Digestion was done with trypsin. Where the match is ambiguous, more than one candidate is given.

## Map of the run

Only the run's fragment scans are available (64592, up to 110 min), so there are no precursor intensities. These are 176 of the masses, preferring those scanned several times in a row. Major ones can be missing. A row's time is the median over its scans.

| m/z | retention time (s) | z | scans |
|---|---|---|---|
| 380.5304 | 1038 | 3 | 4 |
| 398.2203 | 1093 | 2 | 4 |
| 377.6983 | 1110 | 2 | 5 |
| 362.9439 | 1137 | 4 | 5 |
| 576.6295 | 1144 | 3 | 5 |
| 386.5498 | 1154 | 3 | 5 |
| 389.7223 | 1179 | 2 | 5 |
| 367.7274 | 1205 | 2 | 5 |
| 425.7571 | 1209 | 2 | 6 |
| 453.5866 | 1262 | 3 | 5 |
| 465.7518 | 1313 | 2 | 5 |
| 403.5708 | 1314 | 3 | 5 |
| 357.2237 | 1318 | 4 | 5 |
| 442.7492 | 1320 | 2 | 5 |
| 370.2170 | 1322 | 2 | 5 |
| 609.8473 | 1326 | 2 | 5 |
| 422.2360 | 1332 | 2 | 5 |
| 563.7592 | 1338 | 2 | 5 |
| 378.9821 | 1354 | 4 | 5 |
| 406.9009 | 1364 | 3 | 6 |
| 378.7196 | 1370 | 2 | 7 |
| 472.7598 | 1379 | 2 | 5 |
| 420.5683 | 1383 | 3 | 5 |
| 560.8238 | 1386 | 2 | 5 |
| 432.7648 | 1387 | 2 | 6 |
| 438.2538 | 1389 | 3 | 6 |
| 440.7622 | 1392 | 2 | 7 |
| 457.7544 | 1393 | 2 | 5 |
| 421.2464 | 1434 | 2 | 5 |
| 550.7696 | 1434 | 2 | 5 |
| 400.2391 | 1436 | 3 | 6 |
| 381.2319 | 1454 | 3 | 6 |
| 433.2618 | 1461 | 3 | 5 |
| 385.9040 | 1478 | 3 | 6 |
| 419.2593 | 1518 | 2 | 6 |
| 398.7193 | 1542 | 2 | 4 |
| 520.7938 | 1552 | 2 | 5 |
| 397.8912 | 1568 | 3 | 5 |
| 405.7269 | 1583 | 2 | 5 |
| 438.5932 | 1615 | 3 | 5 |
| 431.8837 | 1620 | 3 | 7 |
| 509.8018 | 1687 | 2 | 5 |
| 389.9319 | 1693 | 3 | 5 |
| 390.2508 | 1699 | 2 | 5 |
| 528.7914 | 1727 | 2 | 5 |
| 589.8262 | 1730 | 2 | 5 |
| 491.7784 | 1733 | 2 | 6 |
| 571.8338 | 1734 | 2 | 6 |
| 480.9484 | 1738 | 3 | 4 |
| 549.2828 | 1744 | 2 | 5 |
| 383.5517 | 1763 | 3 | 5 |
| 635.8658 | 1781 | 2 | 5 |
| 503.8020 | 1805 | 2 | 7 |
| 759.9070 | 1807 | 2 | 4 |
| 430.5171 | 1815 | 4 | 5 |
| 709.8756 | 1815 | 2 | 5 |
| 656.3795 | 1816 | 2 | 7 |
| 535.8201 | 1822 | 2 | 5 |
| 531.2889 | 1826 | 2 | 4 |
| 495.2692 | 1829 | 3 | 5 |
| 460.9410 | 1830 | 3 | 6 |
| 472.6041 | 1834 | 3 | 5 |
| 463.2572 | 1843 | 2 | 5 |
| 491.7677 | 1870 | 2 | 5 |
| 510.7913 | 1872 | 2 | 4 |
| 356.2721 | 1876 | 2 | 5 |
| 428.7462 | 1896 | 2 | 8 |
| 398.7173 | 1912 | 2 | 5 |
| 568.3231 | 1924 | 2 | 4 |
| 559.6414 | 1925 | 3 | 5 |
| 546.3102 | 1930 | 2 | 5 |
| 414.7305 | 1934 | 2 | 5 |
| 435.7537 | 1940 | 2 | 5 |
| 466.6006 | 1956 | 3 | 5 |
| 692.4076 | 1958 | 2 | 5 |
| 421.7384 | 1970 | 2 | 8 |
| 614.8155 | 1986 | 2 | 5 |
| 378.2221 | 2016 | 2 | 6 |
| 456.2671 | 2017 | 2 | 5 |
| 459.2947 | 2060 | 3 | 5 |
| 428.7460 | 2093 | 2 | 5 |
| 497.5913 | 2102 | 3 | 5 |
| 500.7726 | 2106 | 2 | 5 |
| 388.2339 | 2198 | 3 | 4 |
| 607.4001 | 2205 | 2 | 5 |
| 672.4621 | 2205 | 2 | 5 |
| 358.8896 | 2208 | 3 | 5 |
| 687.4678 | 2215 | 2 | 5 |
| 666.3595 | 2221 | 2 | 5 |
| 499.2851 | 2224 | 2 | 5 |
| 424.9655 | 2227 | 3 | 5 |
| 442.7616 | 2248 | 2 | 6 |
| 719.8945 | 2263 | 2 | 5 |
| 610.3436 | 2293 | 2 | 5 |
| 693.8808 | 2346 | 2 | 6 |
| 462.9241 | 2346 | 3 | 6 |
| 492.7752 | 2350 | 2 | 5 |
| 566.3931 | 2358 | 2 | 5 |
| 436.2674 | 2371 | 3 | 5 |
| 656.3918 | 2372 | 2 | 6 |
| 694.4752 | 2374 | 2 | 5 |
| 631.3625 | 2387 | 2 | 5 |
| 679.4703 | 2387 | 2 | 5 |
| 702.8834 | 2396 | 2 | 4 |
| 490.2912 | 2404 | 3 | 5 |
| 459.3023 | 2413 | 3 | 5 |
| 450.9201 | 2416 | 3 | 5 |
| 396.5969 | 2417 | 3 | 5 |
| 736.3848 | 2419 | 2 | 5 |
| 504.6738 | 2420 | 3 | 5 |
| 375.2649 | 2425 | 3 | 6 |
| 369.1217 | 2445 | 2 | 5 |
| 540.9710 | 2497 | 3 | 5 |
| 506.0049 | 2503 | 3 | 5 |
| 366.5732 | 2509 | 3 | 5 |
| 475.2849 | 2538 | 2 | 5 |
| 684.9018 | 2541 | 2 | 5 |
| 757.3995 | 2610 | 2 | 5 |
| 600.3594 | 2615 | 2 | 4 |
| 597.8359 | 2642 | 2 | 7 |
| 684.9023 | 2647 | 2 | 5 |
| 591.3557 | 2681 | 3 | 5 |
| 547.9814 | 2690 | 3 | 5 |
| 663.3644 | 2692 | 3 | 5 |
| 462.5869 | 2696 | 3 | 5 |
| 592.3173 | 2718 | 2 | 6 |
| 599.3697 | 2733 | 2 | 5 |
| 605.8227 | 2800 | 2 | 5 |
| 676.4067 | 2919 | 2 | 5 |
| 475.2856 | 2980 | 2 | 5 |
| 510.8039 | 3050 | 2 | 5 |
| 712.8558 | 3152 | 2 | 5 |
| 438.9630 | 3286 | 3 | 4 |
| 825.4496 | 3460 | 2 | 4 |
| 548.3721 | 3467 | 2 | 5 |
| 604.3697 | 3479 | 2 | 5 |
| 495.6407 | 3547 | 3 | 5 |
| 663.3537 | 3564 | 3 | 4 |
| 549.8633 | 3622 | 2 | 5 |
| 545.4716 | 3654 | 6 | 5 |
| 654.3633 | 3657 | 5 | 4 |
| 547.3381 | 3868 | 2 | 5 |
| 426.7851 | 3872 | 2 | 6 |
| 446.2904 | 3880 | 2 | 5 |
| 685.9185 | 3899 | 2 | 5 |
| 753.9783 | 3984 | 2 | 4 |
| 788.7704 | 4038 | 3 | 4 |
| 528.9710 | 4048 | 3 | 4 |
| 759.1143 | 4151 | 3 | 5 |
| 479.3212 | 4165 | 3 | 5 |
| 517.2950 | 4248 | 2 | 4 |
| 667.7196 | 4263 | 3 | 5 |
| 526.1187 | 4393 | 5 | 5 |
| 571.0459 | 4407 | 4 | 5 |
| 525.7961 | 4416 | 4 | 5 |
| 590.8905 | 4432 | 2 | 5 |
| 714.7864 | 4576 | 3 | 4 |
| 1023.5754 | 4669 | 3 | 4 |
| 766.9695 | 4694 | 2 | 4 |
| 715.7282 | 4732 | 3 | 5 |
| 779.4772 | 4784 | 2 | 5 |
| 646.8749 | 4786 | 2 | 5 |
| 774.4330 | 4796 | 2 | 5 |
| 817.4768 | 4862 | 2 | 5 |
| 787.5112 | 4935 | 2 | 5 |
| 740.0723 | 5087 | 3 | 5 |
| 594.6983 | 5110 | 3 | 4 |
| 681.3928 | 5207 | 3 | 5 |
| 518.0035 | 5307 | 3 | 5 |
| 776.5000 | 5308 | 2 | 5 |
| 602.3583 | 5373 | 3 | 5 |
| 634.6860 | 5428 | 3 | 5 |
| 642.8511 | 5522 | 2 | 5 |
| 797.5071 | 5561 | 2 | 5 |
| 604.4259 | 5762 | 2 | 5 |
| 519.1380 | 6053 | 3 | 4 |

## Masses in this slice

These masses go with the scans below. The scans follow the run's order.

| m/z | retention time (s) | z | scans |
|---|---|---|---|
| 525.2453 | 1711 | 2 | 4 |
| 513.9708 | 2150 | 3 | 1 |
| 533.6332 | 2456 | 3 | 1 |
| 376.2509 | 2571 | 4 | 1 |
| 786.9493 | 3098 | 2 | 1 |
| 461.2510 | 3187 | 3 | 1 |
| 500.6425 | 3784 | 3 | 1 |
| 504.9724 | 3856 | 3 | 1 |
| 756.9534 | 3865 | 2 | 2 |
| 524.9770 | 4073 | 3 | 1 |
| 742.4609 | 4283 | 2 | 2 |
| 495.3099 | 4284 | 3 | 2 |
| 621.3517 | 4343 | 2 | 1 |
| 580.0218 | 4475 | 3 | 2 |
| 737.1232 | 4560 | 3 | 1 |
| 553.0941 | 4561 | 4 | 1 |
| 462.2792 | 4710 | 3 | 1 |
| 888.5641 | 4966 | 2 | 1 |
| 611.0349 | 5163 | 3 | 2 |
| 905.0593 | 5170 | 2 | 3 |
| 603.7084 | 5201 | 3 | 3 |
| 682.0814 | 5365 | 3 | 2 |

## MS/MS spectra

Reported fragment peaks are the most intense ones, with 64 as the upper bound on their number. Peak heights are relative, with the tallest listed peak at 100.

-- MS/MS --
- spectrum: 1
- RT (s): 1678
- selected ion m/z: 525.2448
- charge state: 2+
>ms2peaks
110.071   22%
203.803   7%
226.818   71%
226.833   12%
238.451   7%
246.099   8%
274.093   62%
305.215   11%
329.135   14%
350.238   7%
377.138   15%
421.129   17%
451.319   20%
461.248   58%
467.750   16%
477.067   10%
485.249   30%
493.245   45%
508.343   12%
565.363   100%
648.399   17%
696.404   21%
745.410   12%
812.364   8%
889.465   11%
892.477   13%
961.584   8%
Best candidate: no peptide assigned

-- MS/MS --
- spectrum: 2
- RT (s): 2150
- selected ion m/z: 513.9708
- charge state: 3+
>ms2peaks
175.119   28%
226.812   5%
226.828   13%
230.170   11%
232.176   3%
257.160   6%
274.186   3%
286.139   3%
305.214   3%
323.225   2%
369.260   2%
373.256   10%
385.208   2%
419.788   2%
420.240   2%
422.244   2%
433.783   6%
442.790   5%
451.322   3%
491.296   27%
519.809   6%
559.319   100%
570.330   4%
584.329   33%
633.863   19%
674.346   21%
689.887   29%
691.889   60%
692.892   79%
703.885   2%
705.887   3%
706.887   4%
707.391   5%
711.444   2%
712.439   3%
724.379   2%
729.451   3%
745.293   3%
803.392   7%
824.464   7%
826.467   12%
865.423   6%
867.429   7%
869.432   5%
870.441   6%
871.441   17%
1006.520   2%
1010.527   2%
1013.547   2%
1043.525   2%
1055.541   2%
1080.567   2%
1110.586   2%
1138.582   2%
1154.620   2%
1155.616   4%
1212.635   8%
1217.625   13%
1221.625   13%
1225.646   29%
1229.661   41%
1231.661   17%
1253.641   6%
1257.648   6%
Best candidate: (tmtpro)-K(tmtpro)EDGEVVR
P(correct): 0.50
Also possible: (tmtpro)-K(tmtpro)EGDEVVR (confidence 0.25)
Annotation (first sequence): 175.119 y1; 257.160 y2-NH3; 274.186 y2; 286.139 int GEV; 305.214 intact tag; 369.260 b1(2+); 373.256 y3; 385.208 int GEVV; 433.783 b2(2+); 491.296 b3(2+); 519.809 b4(2+); 559.319 y5; 584.329 b5(2+); 633.863 b6(2+); 674.346 y6; 803.392 y7

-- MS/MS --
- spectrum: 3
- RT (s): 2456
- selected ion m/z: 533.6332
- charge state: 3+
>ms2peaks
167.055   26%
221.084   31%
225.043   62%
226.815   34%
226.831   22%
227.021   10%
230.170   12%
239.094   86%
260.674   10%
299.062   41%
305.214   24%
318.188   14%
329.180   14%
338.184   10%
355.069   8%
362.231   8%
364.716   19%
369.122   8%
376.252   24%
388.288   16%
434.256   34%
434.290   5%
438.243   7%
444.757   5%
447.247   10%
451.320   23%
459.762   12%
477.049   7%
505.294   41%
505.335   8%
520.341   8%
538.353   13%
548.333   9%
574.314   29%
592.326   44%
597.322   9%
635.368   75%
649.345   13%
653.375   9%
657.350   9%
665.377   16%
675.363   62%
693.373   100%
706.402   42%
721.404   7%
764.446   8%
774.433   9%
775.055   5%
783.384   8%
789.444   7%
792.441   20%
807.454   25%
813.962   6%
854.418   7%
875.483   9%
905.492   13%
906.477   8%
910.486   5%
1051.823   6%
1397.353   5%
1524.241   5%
Best candidate: none found

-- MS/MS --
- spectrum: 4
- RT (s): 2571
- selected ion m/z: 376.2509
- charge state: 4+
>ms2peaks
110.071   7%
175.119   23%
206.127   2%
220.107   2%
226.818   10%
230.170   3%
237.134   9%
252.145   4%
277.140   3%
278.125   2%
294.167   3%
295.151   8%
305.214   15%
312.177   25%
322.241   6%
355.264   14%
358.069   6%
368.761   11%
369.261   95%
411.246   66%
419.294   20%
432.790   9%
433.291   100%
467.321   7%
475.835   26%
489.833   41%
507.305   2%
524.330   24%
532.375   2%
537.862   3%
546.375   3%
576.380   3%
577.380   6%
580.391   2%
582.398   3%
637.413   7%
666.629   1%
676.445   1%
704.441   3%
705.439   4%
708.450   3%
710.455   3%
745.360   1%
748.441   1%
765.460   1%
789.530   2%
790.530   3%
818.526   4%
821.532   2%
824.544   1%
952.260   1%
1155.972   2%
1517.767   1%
Best candidate: (tmtpro)-K(tmtpro)QLIVHR
P(correct): 0.99
Also possible: none close
Annotation: 110.071 immonium H; 175.119 y1; 206.127 y3(2+); 237.134 int VH; 294.167 y2-H2O; 295.151 y2-NH3; 305.214 intact tag; 312.177 y2; 369.261 b1(2+); 411.246 y3; 433.291 b2(2+); 489.833 b3(2+); 507.305 y4-NH3; 524.330 y4; 537.862 b4-NH3(2+); 546.375 b4(2+); 637.413 y5; 748.441 y6-NH3

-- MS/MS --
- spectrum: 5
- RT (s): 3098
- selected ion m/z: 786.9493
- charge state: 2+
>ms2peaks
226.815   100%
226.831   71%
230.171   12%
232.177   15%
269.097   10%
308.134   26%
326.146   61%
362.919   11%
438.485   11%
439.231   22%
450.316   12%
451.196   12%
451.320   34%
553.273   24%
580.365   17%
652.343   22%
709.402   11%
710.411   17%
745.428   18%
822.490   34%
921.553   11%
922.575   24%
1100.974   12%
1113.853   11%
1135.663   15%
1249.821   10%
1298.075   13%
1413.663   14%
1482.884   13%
Best candidate: TSHINVVLEEK(tmtpro)
P(correct): 0.99
Also possible: none close
Annotation: 308.134 b3-H2O; 326.146 b3; 439.231 b4; 451.320 y1; 553.273 b5; 580.365 y2; 652.343 b6; 709.402 y3; 822.490 y4; 921.553 y5

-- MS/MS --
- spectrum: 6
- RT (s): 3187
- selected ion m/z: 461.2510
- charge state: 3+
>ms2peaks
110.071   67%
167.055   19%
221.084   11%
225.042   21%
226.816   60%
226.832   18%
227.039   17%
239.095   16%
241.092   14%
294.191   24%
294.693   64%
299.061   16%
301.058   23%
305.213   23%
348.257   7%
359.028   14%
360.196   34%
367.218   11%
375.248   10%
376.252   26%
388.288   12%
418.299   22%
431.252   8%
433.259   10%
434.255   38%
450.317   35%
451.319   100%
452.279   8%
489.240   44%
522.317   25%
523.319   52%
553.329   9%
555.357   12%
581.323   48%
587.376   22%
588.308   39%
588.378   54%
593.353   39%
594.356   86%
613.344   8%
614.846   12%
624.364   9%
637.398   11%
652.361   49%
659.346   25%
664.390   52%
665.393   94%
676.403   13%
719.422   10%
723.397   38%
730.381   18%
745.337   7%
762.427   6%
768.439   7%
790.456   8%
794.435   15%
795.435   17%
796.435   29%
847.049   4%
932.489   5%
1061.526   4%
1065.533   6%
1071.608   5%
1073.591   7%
Best candidate: (tmtpro)-EFAAAVEGQR
P(correct): 0.99
Also possible: none close
Annotation: 305.213 intact tag; 360.196 y3; 434.255 b1; 489.240 y4; 553.329 a2; 581.323 b2; 588.308 y5; 624.364 a3; 652.361 b3; 659.346 y6; 723.397 b4; 730.381 y7; 794.435 b5
Another precursor seems to contribute: (tmtpro)-AFAAMHK(tmtpro), 3+, precursor 461.94. Ions: 451.319 y1; 523.319 b2; 588.378 y2; 594.356 b3; 665.393 b4; 719.422 y3; 790.456 y4; 796.435 b5

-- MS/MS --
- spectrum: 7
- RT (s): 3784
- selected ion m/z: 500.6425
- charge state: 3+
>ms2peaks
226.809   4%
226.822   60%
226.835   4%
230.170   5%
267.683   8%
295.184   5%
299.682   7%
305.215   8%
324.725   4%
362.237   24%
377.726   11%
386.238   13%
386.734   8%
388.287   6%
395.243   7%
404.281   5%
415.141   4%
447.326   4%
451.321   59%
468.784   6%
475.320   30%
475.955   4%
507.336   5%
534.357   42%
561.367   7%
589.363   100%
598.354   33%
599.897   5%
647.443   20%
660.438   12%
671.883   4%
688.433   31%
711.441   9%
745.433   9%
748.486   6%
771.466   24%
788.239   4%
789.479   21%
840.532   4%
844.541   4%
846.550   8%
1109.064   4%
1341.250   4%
Best candidate: (tmtpro)-GLNVTIM(ox)K(tmtpro)
P(correct): 0.99
Also possible: none close
Annotation: 267.683 y2-CH4SO(2+); 299.682 y2(2+); 305.215 intact tag; 362.237 b1; 447.326 a2; 451.321 y1; 475.320 b2; 534.357 y2-CH4SO; 561.367 a3; 589.363 b3; 598.354 y2; 647.443 y3-CH4SO; 660.438 a4; 688.433 b4; 711.441 y3; 748.486 y4-CH4SO; 771.466 b5-H2O; 789.479 b5

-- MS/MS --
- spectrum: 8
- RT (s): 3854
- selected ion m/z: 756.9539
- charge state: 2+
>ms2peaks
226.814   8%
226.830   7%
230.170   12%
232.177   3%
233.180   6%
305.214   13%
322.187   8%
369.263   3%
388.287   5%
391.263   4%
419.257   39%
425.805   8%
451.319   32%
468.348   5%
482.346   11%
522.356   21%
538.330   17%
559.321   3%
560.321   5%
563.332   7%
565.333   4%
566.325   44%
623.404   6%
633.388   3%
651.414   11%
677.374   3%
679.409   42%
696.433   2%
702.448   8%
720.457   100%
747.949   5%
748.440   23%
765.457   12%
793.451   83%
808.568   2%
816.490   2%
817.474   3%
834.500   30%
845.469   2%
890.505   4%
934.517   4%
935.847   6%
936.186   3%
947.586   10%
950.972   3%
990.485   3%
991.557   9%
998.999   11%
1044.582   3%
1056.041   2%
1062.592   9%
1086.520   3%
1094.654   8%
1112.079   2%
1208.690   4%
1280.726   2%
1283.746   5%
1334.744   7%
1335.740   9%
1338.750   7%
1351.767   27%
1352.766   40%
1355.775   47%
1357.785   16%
Best candidate: (tmtpro)-NFLNPTAK(tmtpro)
P(correct): 0.99
Also possible: none close
Annotation: 305.214 intact tag; 391.263 a1; 419.257 b1; 451.319 y1; 522.356 y2; 538.330 a2; 566.325 b2; 623.404 y3; 651.414 a3; 679.409 b3; 702.448 y4-H2O; 720.457 y4; 747.949 parent-H2O(2+); 748.440 parent-NH3(2+); 765.457 a4; 793.451 b4; 816.490 y5-H2O; 817.474 y5-NH3; 834.500 y5; 890.505 b5; 947.586 y6; 991.557 b6; 1044.582 b7-H2O; 1062.592 b7; 1094.654 y7

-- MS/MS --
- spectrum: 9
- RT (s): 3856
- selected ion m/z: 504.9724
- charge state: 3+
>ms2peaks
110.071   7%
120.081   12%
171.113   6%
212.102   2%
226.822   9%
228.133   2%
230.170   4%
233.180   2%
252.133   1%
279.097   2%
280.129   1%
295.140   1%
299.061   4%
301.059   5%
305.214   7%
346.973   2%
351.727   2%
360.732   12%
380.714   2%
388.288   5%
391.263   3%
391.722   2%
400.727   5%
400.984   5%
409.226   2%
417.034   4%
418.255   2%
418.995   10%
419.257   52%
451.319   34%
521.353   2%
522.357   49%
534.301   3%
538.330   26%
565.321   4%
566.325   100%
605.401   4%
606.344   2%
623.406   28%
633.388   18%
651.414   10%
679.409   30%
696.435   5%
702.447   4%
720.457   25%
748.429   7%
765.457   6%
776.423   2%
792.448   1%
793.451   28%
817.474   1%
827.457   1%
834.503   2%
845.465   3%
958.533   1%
Same neutral mass as scan 8, in a different charge state and at about the same time. The peaks in common include that scan's b2, b3, b4, y1, y2, y3, y4 and y5.
Best candidate: (tmtpro)-NFLNPTAK(tmtpro)
P(correct): 0.99
Also possible: none close
Annotation: 120.081 immonium F; 212.102 int NP; 228.133 int LN; 305.214 intact tag; 351.727 y4-H2O(2+); 360.732 y4(2+); 391.263 a1; 419.257 b1; 451.319 y1; 522.357 y2; 538.330 a2; 566.325 b2; 623.406 y3; 651.414 a3; 679.409 b3; 702.447 y4-H2O; 720.457 y4; 765.457 a4; 776.423 b4-NH3; 793.451 b4; 817.474 y5-NH3; 834.503 y5

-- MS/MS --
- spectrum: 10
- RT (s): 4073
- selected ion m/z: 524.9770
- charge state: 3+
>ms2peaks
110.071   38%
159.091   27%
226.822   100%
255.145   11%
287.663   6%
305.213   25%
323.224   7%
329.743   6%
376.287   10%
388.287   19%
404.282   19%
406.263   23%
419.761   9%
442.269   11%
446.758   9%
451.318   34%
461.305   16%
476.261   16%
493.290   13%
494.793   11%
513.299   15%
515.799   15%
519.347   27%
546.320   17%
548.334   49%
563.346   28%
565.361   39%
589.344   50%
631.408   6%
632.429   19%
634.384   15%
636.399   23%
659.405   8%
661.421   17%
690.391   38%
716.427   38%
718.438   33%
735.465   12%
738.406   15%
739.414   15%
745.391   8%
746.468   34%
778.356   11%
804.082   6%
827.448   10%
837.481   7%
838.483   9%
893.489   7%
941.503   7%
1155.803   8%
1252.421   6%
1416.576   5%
Best candidate: (tmtpro)-TILNHTLGFPR
P(correct): 0.99
Also possible: none close
Annotation: 110.071 immonium H; 255.145 y2-NH3; 305.213 intact tag; 406.263 b1; 442.269 b5(2+); 476.261 y4; 519.347 b2; 589.344 y5; 632.429 b3; 690.391 y6; 746.468 b4; 827.448 y7; 941.503 y8

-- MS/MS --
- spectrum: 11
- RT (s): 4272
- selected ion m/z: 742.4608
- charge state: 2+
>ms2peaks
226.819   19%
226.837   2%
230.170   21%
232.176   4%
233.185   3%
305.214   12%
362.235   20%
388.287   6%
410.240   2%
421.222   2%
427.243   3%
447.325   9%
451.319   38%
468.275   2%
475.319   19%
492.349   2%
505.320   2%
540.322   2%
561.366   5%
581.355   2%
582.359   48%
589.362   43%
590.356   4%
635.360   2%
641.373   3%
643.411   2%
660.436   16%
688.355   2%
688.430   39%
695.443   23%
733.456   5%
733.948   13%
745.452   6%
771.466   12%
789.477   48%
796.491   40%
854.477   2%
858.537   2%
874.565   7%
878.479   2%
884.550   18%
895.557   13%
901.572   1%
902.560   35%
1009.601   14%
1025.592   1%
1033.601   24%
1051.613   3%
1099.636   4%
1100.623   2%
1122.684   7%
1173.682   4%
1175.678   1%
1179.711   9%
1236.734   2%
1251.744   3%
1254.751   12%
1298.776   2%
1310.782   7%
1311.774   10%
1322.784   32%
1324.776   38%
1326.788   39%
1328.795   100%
Compared with scan 7, this peptide measures about 16.00 Da lighter. Shared peaks include scan 7's b1, b2, b3, b4, b5 and y1. Moved by the same mass: scan 7's y2 to 582.359, y3 to 695.443.
Best candidate: (tmtpro)-GLNVTIMK(tmtpro)
P(correct): 0.99
Also possible: none close
Annotation: 305.214 intact tag; 362.235 b1; 447.325 a2; 451.319 y1; 475.319 b2; 561.366 a3; 582.359 y2; 589.362 b3; 660.436 a4; 688.430 b4; 695.443 y3; 733.456 parent-H2O(2+); 733.948 parent-NH3(2+); 771.466 b5-H2O; 789.477 b5; 796.491 y4; 874.565 a6; 884.550 b6-H2O; 895.557 y5; 902.560 b6; 1009.601 y6; 1033.601 b7; 1122.684 y7

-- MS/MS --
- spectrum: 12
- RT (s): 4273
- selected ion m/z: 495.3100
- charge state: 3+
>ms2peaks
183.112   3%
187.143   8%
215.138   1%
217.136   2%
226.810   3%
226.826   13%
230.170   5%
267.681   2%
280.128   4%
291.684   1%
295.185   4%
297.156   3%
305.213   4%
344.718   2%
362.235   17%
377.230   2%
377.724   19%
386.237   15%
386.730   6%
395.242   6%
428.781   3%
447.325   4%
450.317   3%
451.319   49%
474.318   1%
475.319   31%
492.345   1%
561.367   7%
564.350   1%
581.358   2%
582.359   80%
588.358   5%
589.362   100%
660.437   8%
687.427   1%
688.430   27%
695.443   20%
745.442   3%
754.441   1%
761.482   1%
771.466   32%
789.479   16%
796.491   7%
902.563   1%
Same neutral mass as scan 11, at another charge and at about the same time. Recurring here: scan 11's b3, b4, b5, b6, y1, y2, y3 and y4.
Best candidate: (tmtpro)-GLNVTIMK(tmtpro)
P(correct): 0.99
Also possible: none close
Annotation: 187.143 int TI-CO; 215.138 int TI; 291.684 y2(2+); 305.213 intact tag; 362.235 b1; 447.325 a2; 451.319 y1; 475.319 b2; 561.367 a3; 564.350 y2-H2O; 582.359 y2; 589.362 b3; 660.437 a4; 688.430 b4; 695.443 y3; 761.482 a5; 771.466 b5-H2O; 789.479 b5; 796.491 y4; 902.563 b6

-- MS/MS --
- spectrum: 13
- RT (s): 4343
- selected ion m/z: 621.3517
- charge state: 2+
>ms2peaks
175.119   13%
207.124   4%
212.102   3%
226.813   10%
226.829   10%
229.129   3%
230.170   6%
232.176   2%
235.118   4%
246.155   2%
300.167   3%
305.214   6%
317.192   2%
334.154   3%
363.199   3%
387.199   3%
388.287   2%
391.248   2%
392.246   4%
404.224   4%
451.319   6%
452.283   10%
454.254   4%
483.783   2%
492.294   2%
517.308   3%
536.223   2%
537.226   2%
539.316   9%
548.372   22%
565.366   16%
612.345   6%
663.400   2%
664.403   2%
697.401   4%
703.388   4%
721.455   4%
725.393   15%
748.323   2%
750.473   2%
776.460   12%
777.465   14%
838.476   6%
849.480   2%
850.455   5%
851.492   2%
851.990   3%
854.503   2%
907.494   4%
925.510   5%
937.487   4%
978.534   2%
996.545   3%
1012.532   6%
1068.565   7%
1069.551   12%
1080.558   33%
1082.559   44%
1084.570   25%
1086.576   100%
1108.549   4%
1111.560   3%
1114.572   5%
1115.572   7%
Best candidate: (tmtpro)-SFWLSAAR
P(correct): 0.99
Also possible: none close
Annotation: 175.119 y1; 229.129 y2-NH3; 246.155 y2; 300.167 y3-NH3; 305.214 intact tag; 317.192 y3; 387.199 y4-NH3; 392.246 b1; 404.224 y4; 517.308 y5; 539.316 b2; 612.345 parent-H2O(2+); 697.401 a3; 703.388 y6; 725.393 b3; 838.476 b4; 850.455 y7; 907.494 b5-H2O; 925.510 b5; 978.534 b6-H2O; 996.545 b6

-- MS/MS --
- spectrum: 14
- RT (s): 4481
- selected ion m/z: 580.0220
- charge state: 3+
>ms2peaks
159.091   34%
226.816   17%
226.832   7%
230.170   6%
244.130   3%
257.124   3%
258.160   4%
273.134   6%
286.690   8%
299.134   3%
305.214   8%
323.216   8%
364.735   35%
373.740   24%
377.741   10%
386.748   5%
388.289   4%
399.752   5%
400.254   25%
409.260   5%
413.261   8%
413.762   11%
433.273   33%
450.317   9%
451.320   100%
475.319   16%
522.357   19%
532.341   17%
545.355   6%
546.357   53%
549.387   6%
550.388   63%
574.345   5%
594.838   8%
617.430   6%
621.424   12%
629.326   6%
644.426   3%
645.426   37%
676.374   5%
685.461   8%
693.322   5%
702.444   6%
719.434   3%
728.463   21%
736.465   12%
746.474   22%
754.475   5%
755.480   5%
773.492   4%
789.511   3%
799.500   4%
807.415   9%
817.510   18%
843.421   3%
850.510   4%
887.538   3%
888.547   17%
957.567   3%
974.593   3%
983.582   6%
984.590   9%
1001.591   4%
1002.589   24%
Best candidate: (tmtpro)-QLVTAANWVK(tmtpro)
P(correct): 0.99
Also possible: none close
Annotation: 159.091 immonium W; 244.130 int TAA; 257.124 int AAN; 305.214 intact tag; 433.273 b1; 451.320 y1; 546.357 b2; 550.388 y2; 574.345 parent-NH3(3+); 617.430 a3; 645.426 b3; 719.434 y3-NH3; 728.463 b4-H2O; 736.465 y3; 746.474 b4; 789.511 a5; 799.500 b5-H2O; 817.510 b5; 850.510 y4; 888.547 b6; 974.593 a7; 1002.589 b7

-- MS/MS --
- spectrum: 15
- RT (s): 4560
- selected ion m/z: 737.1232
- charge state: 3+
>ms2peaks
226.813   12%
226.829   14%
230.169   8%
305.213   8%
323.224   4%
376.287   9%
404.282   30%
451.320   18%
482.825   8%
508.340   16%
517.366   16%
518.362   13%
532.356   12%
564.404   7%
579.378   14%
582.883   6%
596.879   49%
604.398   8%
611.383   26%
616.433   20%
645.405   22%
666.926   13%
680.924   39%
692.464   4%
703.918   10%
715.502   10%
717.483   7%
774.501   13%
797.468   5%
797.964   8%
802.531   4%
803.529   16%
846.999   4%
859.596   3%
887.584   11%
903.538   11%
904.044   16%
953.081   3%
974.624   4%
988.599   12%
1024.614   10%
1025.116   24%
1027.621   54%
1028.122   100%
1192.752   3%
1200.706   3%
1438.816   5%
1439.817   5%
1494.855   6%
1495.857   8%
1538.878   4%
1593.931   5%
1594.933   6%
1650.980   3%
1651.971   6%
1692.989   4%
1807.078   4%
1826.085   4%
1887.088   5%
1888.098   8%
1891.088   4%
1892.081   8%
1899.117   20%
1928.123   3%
Best candidate: (tmtpro)-VLVVSADVYRPAAIK(tmtpro)
P(correct): 0.99
Also possible: none close
Annotation: 305.213 intact tag; 376.287 a1; 404.282 b1; 451.320 y1; 517.366 b2; 564.404 y2; 611.383 y8(2+); 616.433 b3; 703.918 b10(2+); 715.502 b4; 797.468 y12(2+); 797.964 y12(2+) M+1; 802.531 b5; 803.529 y5; 846.999 y13(2+); 903.538 y14(2+); 904.044 y14(2+) M+1; 988.599 b7; 1494.855 y11; 1495.857 y11 M+1; 1593.931 y12; 1594.933 y12 M+1; 1692.989 y13
Another precursor seems to contribute: (tmtpro)-SLVLGISGGQDSTLAGK(tmtpro), 3+, precursor 737.77. Ions: 508.340 y2; 579.378 y3; 604.398 b3; 692.464 y4; 717.483 b4; 774.501 b5; 887.584 b6; 974.624 b7

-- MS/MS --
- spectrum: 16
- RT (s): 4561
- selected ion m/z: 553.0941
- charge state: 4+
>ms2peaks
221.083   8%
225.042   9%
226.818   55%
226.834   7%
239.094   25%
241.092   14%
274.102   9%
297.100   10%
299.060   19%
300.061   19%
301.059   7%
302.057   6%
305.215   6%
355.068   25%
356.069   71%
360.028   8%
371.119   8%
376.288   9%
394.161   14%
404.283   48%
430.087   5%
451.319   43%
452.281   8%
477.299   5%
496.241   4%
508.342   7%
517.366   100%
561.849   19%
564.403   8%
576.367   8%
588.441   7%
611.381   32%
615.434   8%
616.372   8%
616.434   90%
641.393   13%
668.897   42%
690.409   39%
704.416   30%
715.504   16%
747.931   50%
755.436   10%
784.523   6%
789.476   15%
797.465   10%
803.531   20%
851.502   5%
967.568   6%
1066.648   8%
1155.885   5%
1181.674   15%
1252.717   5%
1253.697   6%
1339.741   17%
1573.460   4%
Same neutral mass as scan 15, at another charge and at about the same time. The peaks in common include scan 15's b2, b3, b4, y1, y2, y5, y8(2+) and y12(2+).
Best candidate: (tmtpro)-VLVVSADVYRPAAIK(tmtpro)
P(correct): 0.99
Also possible: none close
Annotation: 274.102 int SAD; 305.215 intact tag; 376.288 a1; 404.283 b1; 451.319 y1; 517.366 b2; 561.849 y7(2+); 564.403 y2; 588.441 a3; 611.381 y8(2+); 616.434 b3; 668.897 y9(2+); 704.416 y10(2+); 715.504 b4; 747.931 y11(2+); 784.523 b5-H2O; 797.465 y12(2+); 803.531 y5

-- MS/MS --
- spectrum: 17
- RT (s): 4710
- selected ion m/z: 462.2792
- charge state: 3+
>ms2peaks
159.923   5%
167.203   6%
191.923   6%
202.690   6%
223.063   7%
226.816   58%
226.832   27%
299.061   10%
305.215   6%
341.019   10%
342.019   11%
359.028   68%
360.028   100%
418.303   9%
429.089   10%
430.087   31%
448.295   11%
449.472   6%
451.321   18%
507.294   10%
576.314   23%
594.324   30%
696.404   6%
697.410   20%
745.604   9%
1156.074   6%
Best candidate: unidentified

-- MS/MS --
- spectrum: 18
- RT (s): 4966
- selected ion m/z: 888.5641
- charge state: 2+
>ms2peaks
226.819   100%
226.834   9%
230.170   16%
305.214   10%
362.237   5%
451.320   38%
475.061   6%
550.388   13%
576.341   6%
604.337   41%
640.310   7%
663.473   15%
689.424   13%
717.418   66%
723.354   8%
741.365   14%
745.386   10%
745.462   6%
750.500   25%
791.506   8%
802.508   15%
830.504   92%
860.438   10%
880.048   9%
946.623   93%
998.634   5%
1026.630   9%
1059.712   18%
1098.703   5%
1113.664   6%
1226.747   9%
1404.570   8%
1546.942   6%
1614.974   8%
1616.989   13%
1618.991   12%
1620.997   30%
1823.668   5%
Best candidate: (tmtpro)-GNQLLPVSLVK(tmtpro)
P(correct): 0.99
Also possible: none close
Annotation: 305.214 intact tag; 362.237 b1; 451.320 y1; 550.388 y2; 576.341 a3; 604.337 b3; 663.473 y3; 689.424 a4; 717.418 b4; 750.500 y4; 802.508 a5; 830.504 b5; 880.048 parent-NH3(2+); 946.623 y6; 998.634 a7; 1026.630 b7; 1059.712 y7; 1113.664 b8; 1226.747 b9

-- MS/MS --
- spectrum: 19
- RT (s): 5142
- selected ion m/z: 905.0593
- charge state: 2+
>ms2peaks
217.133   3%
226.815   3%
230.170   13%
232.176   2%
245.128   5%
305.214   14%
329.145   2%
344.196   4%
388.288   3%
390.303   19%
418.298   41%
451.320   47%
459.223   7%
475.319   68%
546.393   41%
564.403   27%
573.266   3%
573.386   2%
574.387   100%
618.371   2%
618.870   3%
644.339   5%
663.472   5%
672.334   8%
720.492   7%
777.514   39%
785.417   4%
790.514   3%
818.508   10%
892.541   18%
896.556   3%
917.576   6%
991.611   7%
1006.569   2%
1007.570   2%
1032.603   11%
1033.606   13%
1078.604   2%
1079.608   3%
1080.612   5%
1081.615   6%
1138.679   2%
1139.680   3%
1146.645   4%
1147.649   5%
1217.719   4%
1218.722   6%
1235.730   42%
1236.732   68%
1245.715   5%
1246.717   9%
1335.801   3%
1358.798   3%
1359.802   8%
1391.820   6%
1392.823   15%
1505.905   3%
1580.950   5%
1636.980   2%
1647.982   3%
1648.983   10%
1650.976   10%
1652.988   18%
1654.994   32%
Best candidate: (tmtpro)-IGVPFVDGGVIK(tmtpro)
P(correct): 0.99
Also possible: none close
Annotation: 217.133 int PF-CO; 245.128 int PF; 305.214 intact tag; 329.145 int VDGG; 344.196 int VPF; 390.303 a1; 418.298 b1; 451.320 y1; 459.223 int PFVD; 475.319 b2; 546.393 a3; 564.403 y2; 573.266 int PFVDGG; 574.387 b3; 618.371 y9(2+); 618.870 y9(2+) M+1; 663.472 y3; 720.492 y4; 777.514 y5; 790.514 a5; 818.508 b5; 892.541 y6; 917.576 b6; 991.611 y7; 1032.603 b7; 1033.606 b7 M+1; 1138.679 y8; 1139.680 y8 M+1; 1146.645 b9; 1147.649 b9 M+1; 1217.719 y9-H2O; 1235.730 y9; 1245.715 b10; 1358.798 b11; 1391.820 y11

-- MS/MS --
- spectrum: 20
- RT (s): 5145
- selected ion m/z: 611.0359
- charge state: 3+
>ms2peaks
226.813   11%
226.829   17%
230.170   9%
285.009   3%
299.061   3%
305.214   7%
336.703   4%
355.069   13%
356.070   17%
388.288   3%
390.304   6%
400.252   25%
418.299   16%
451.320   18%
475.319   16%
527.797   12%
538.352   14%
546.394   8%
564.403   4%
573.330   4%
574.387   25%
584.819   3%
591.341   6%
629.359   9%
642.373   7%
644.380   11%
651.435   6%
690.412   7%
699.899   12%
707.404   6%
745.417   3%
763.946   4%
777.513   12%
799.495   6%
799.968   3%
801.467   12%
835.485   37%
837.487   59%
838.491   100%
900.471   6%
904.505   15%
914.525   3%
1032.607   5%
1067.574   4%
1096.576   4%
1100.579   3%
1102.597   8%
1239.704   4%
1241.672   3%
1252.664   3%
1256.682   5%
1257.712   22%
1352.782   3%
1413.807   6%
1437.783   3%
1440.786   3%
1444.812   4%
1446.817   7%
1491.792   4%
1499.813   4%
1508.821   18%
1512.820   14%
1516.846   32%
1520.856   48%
Best candidate: unknown

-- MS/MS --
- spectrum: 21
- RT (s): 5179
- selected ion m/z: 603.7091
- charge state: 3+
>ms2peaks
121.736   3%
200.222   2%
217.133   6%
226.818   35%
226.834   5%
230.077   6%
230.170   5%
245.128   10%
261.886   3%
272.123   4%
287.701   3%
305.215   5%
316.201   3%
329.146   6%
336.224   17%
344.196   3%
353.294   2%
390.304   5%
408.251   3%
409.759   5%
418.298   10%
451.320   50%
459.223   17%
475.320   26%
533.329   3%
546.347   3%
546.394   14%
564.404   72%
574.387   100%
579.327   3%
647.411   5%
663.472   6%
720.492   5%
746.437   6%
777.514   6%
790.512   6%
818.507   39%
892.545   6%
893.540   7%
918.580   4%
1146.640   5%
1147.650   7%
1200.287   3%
The same neutral mass as scan 19, in a different charge state. Shared peaks include that scan's b5, b9, y1, y2, y3, y4, y5 and y6.
Best candidate: (tmtpro)-IGVPFVDGGVIK(tmtpro)
P(correct): 0.99
Also possible: none close
Annotation: 217.133 int PF-CO; 230.077 int DGG; 245.128 int PF; 272.123 int VDG; 305.215 intact tag; 329.146 int VDGG; 344.196 int VPF; 390.304 a1; 418.298 b1; 451.320 y1; 459.223 int PFVD; 475.320 b2; 546.394 a3; 564.404 y2; 574.387 b3; 663.472 y3; 720.492 y4; 777.514 y5; 790.512 a5; 818.507 b5; 892.545 y6; 893.540 y6 M+1; 1146.640 b9

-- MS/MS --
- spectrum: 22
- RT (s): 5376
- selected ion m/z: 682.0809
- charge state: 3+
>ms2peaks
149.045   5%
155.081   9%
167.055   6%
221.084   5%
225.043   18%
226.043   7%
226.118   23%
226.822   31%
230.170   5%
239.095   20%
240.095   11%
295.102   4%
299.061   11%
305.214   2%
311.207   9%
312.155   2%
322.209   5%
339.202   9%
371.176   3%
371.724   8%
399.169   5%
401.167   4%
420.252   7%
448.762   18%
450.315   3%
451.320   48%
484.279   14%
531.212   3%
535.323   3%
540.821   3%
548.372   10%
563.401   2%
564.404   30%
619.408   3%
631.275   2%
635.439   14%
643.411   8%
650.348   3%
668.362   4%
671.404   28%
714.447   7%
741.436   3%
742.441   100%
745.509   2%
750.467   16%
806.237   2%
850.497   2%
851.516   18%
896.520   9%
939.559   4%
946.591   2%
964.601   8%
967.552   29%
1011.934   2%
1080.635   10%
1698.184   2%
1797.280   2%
Best candidate: (tmtpro)-VN(-nh3)GIAPGAILTDALK(tmtpro)
P(correct): 0.70
Also possible: none close
Annotation: 155.081 int PG; 226.118 int APG; 305.214 intact tag; 339.202 int GIAP; 451.320 y1; 564.404 y2; 635.439 y3; 643.411 a4; 671.404 b4; 714.447 a5; 742.441 b5; 750.467 y4; 851.516 y5; 896.520 b7; 939.559 a8; 946.591 y6-H2O; 964.601 y6; 967.552 b8; 1080.635 b9

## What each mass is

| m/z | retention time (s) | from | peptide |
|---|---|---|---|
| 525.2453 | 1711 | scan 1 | unknown |
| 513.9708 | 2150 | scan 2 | (tmtpro)-K(tmtpro)EDGEVVR (only a guess) |
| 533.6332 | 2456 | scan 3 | unknown |
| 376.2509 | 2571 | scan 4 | (tmtpro)-K(tmtpro)QLIVHR |
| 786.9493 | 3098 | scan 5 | TSHINVVLEEK(tmtpro) |
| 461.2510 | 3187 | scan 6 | (tmtpro)-EFAAAVEGQR |
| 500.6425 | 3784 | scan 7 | (tmtpro)-GLNVTIM(ox)K(tmtpro) |
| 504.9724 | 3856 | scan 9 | (tmtpro)-NFLNPTAK(tmtpro) |
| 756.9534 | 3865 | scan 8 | (tmtpro)-NFLNPTAK(tmtpro) |
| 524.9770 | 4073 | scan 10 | (tmtpro)-TILNHTLGFPR |
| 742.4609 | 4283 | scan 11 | (tmtpro)-GLNVTIMK(tmtpro) |
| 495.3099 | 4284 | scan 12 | (tmtpro)-GLNVTIMK(tmtpro) |
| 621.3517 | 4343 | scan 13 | (tmtpro)-SFWLSAAR |
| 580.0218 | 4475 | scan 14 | (tmtpro)-QLVTAANWVK(tmtpro) |
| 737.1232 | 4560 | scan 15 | (tmtpro)-VLVVSADVYRPAAIK(tmtpro) |
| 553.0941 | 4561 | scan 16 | (tmtpro)-VLVVSADVYRPAAIK(tmtpro) |
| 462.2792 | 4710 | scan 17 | unknown |
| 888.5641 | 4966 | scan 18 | (tmtpro)-GNQLLPVSLVK(tmtpro) |
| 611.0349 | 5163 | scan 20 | unknown |
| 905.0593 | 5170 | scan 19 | (tmtpro)-IGVPFVDGGVIK(tmtpro) |
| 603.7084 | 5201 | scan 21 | (tmtpro)-IGVPFVDGGVIK(tmtpro) |
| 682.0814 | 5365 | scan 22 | (tmtpro)-VN(-nh3)GIAPGAILTDALK(tmtpro) (uncertain) |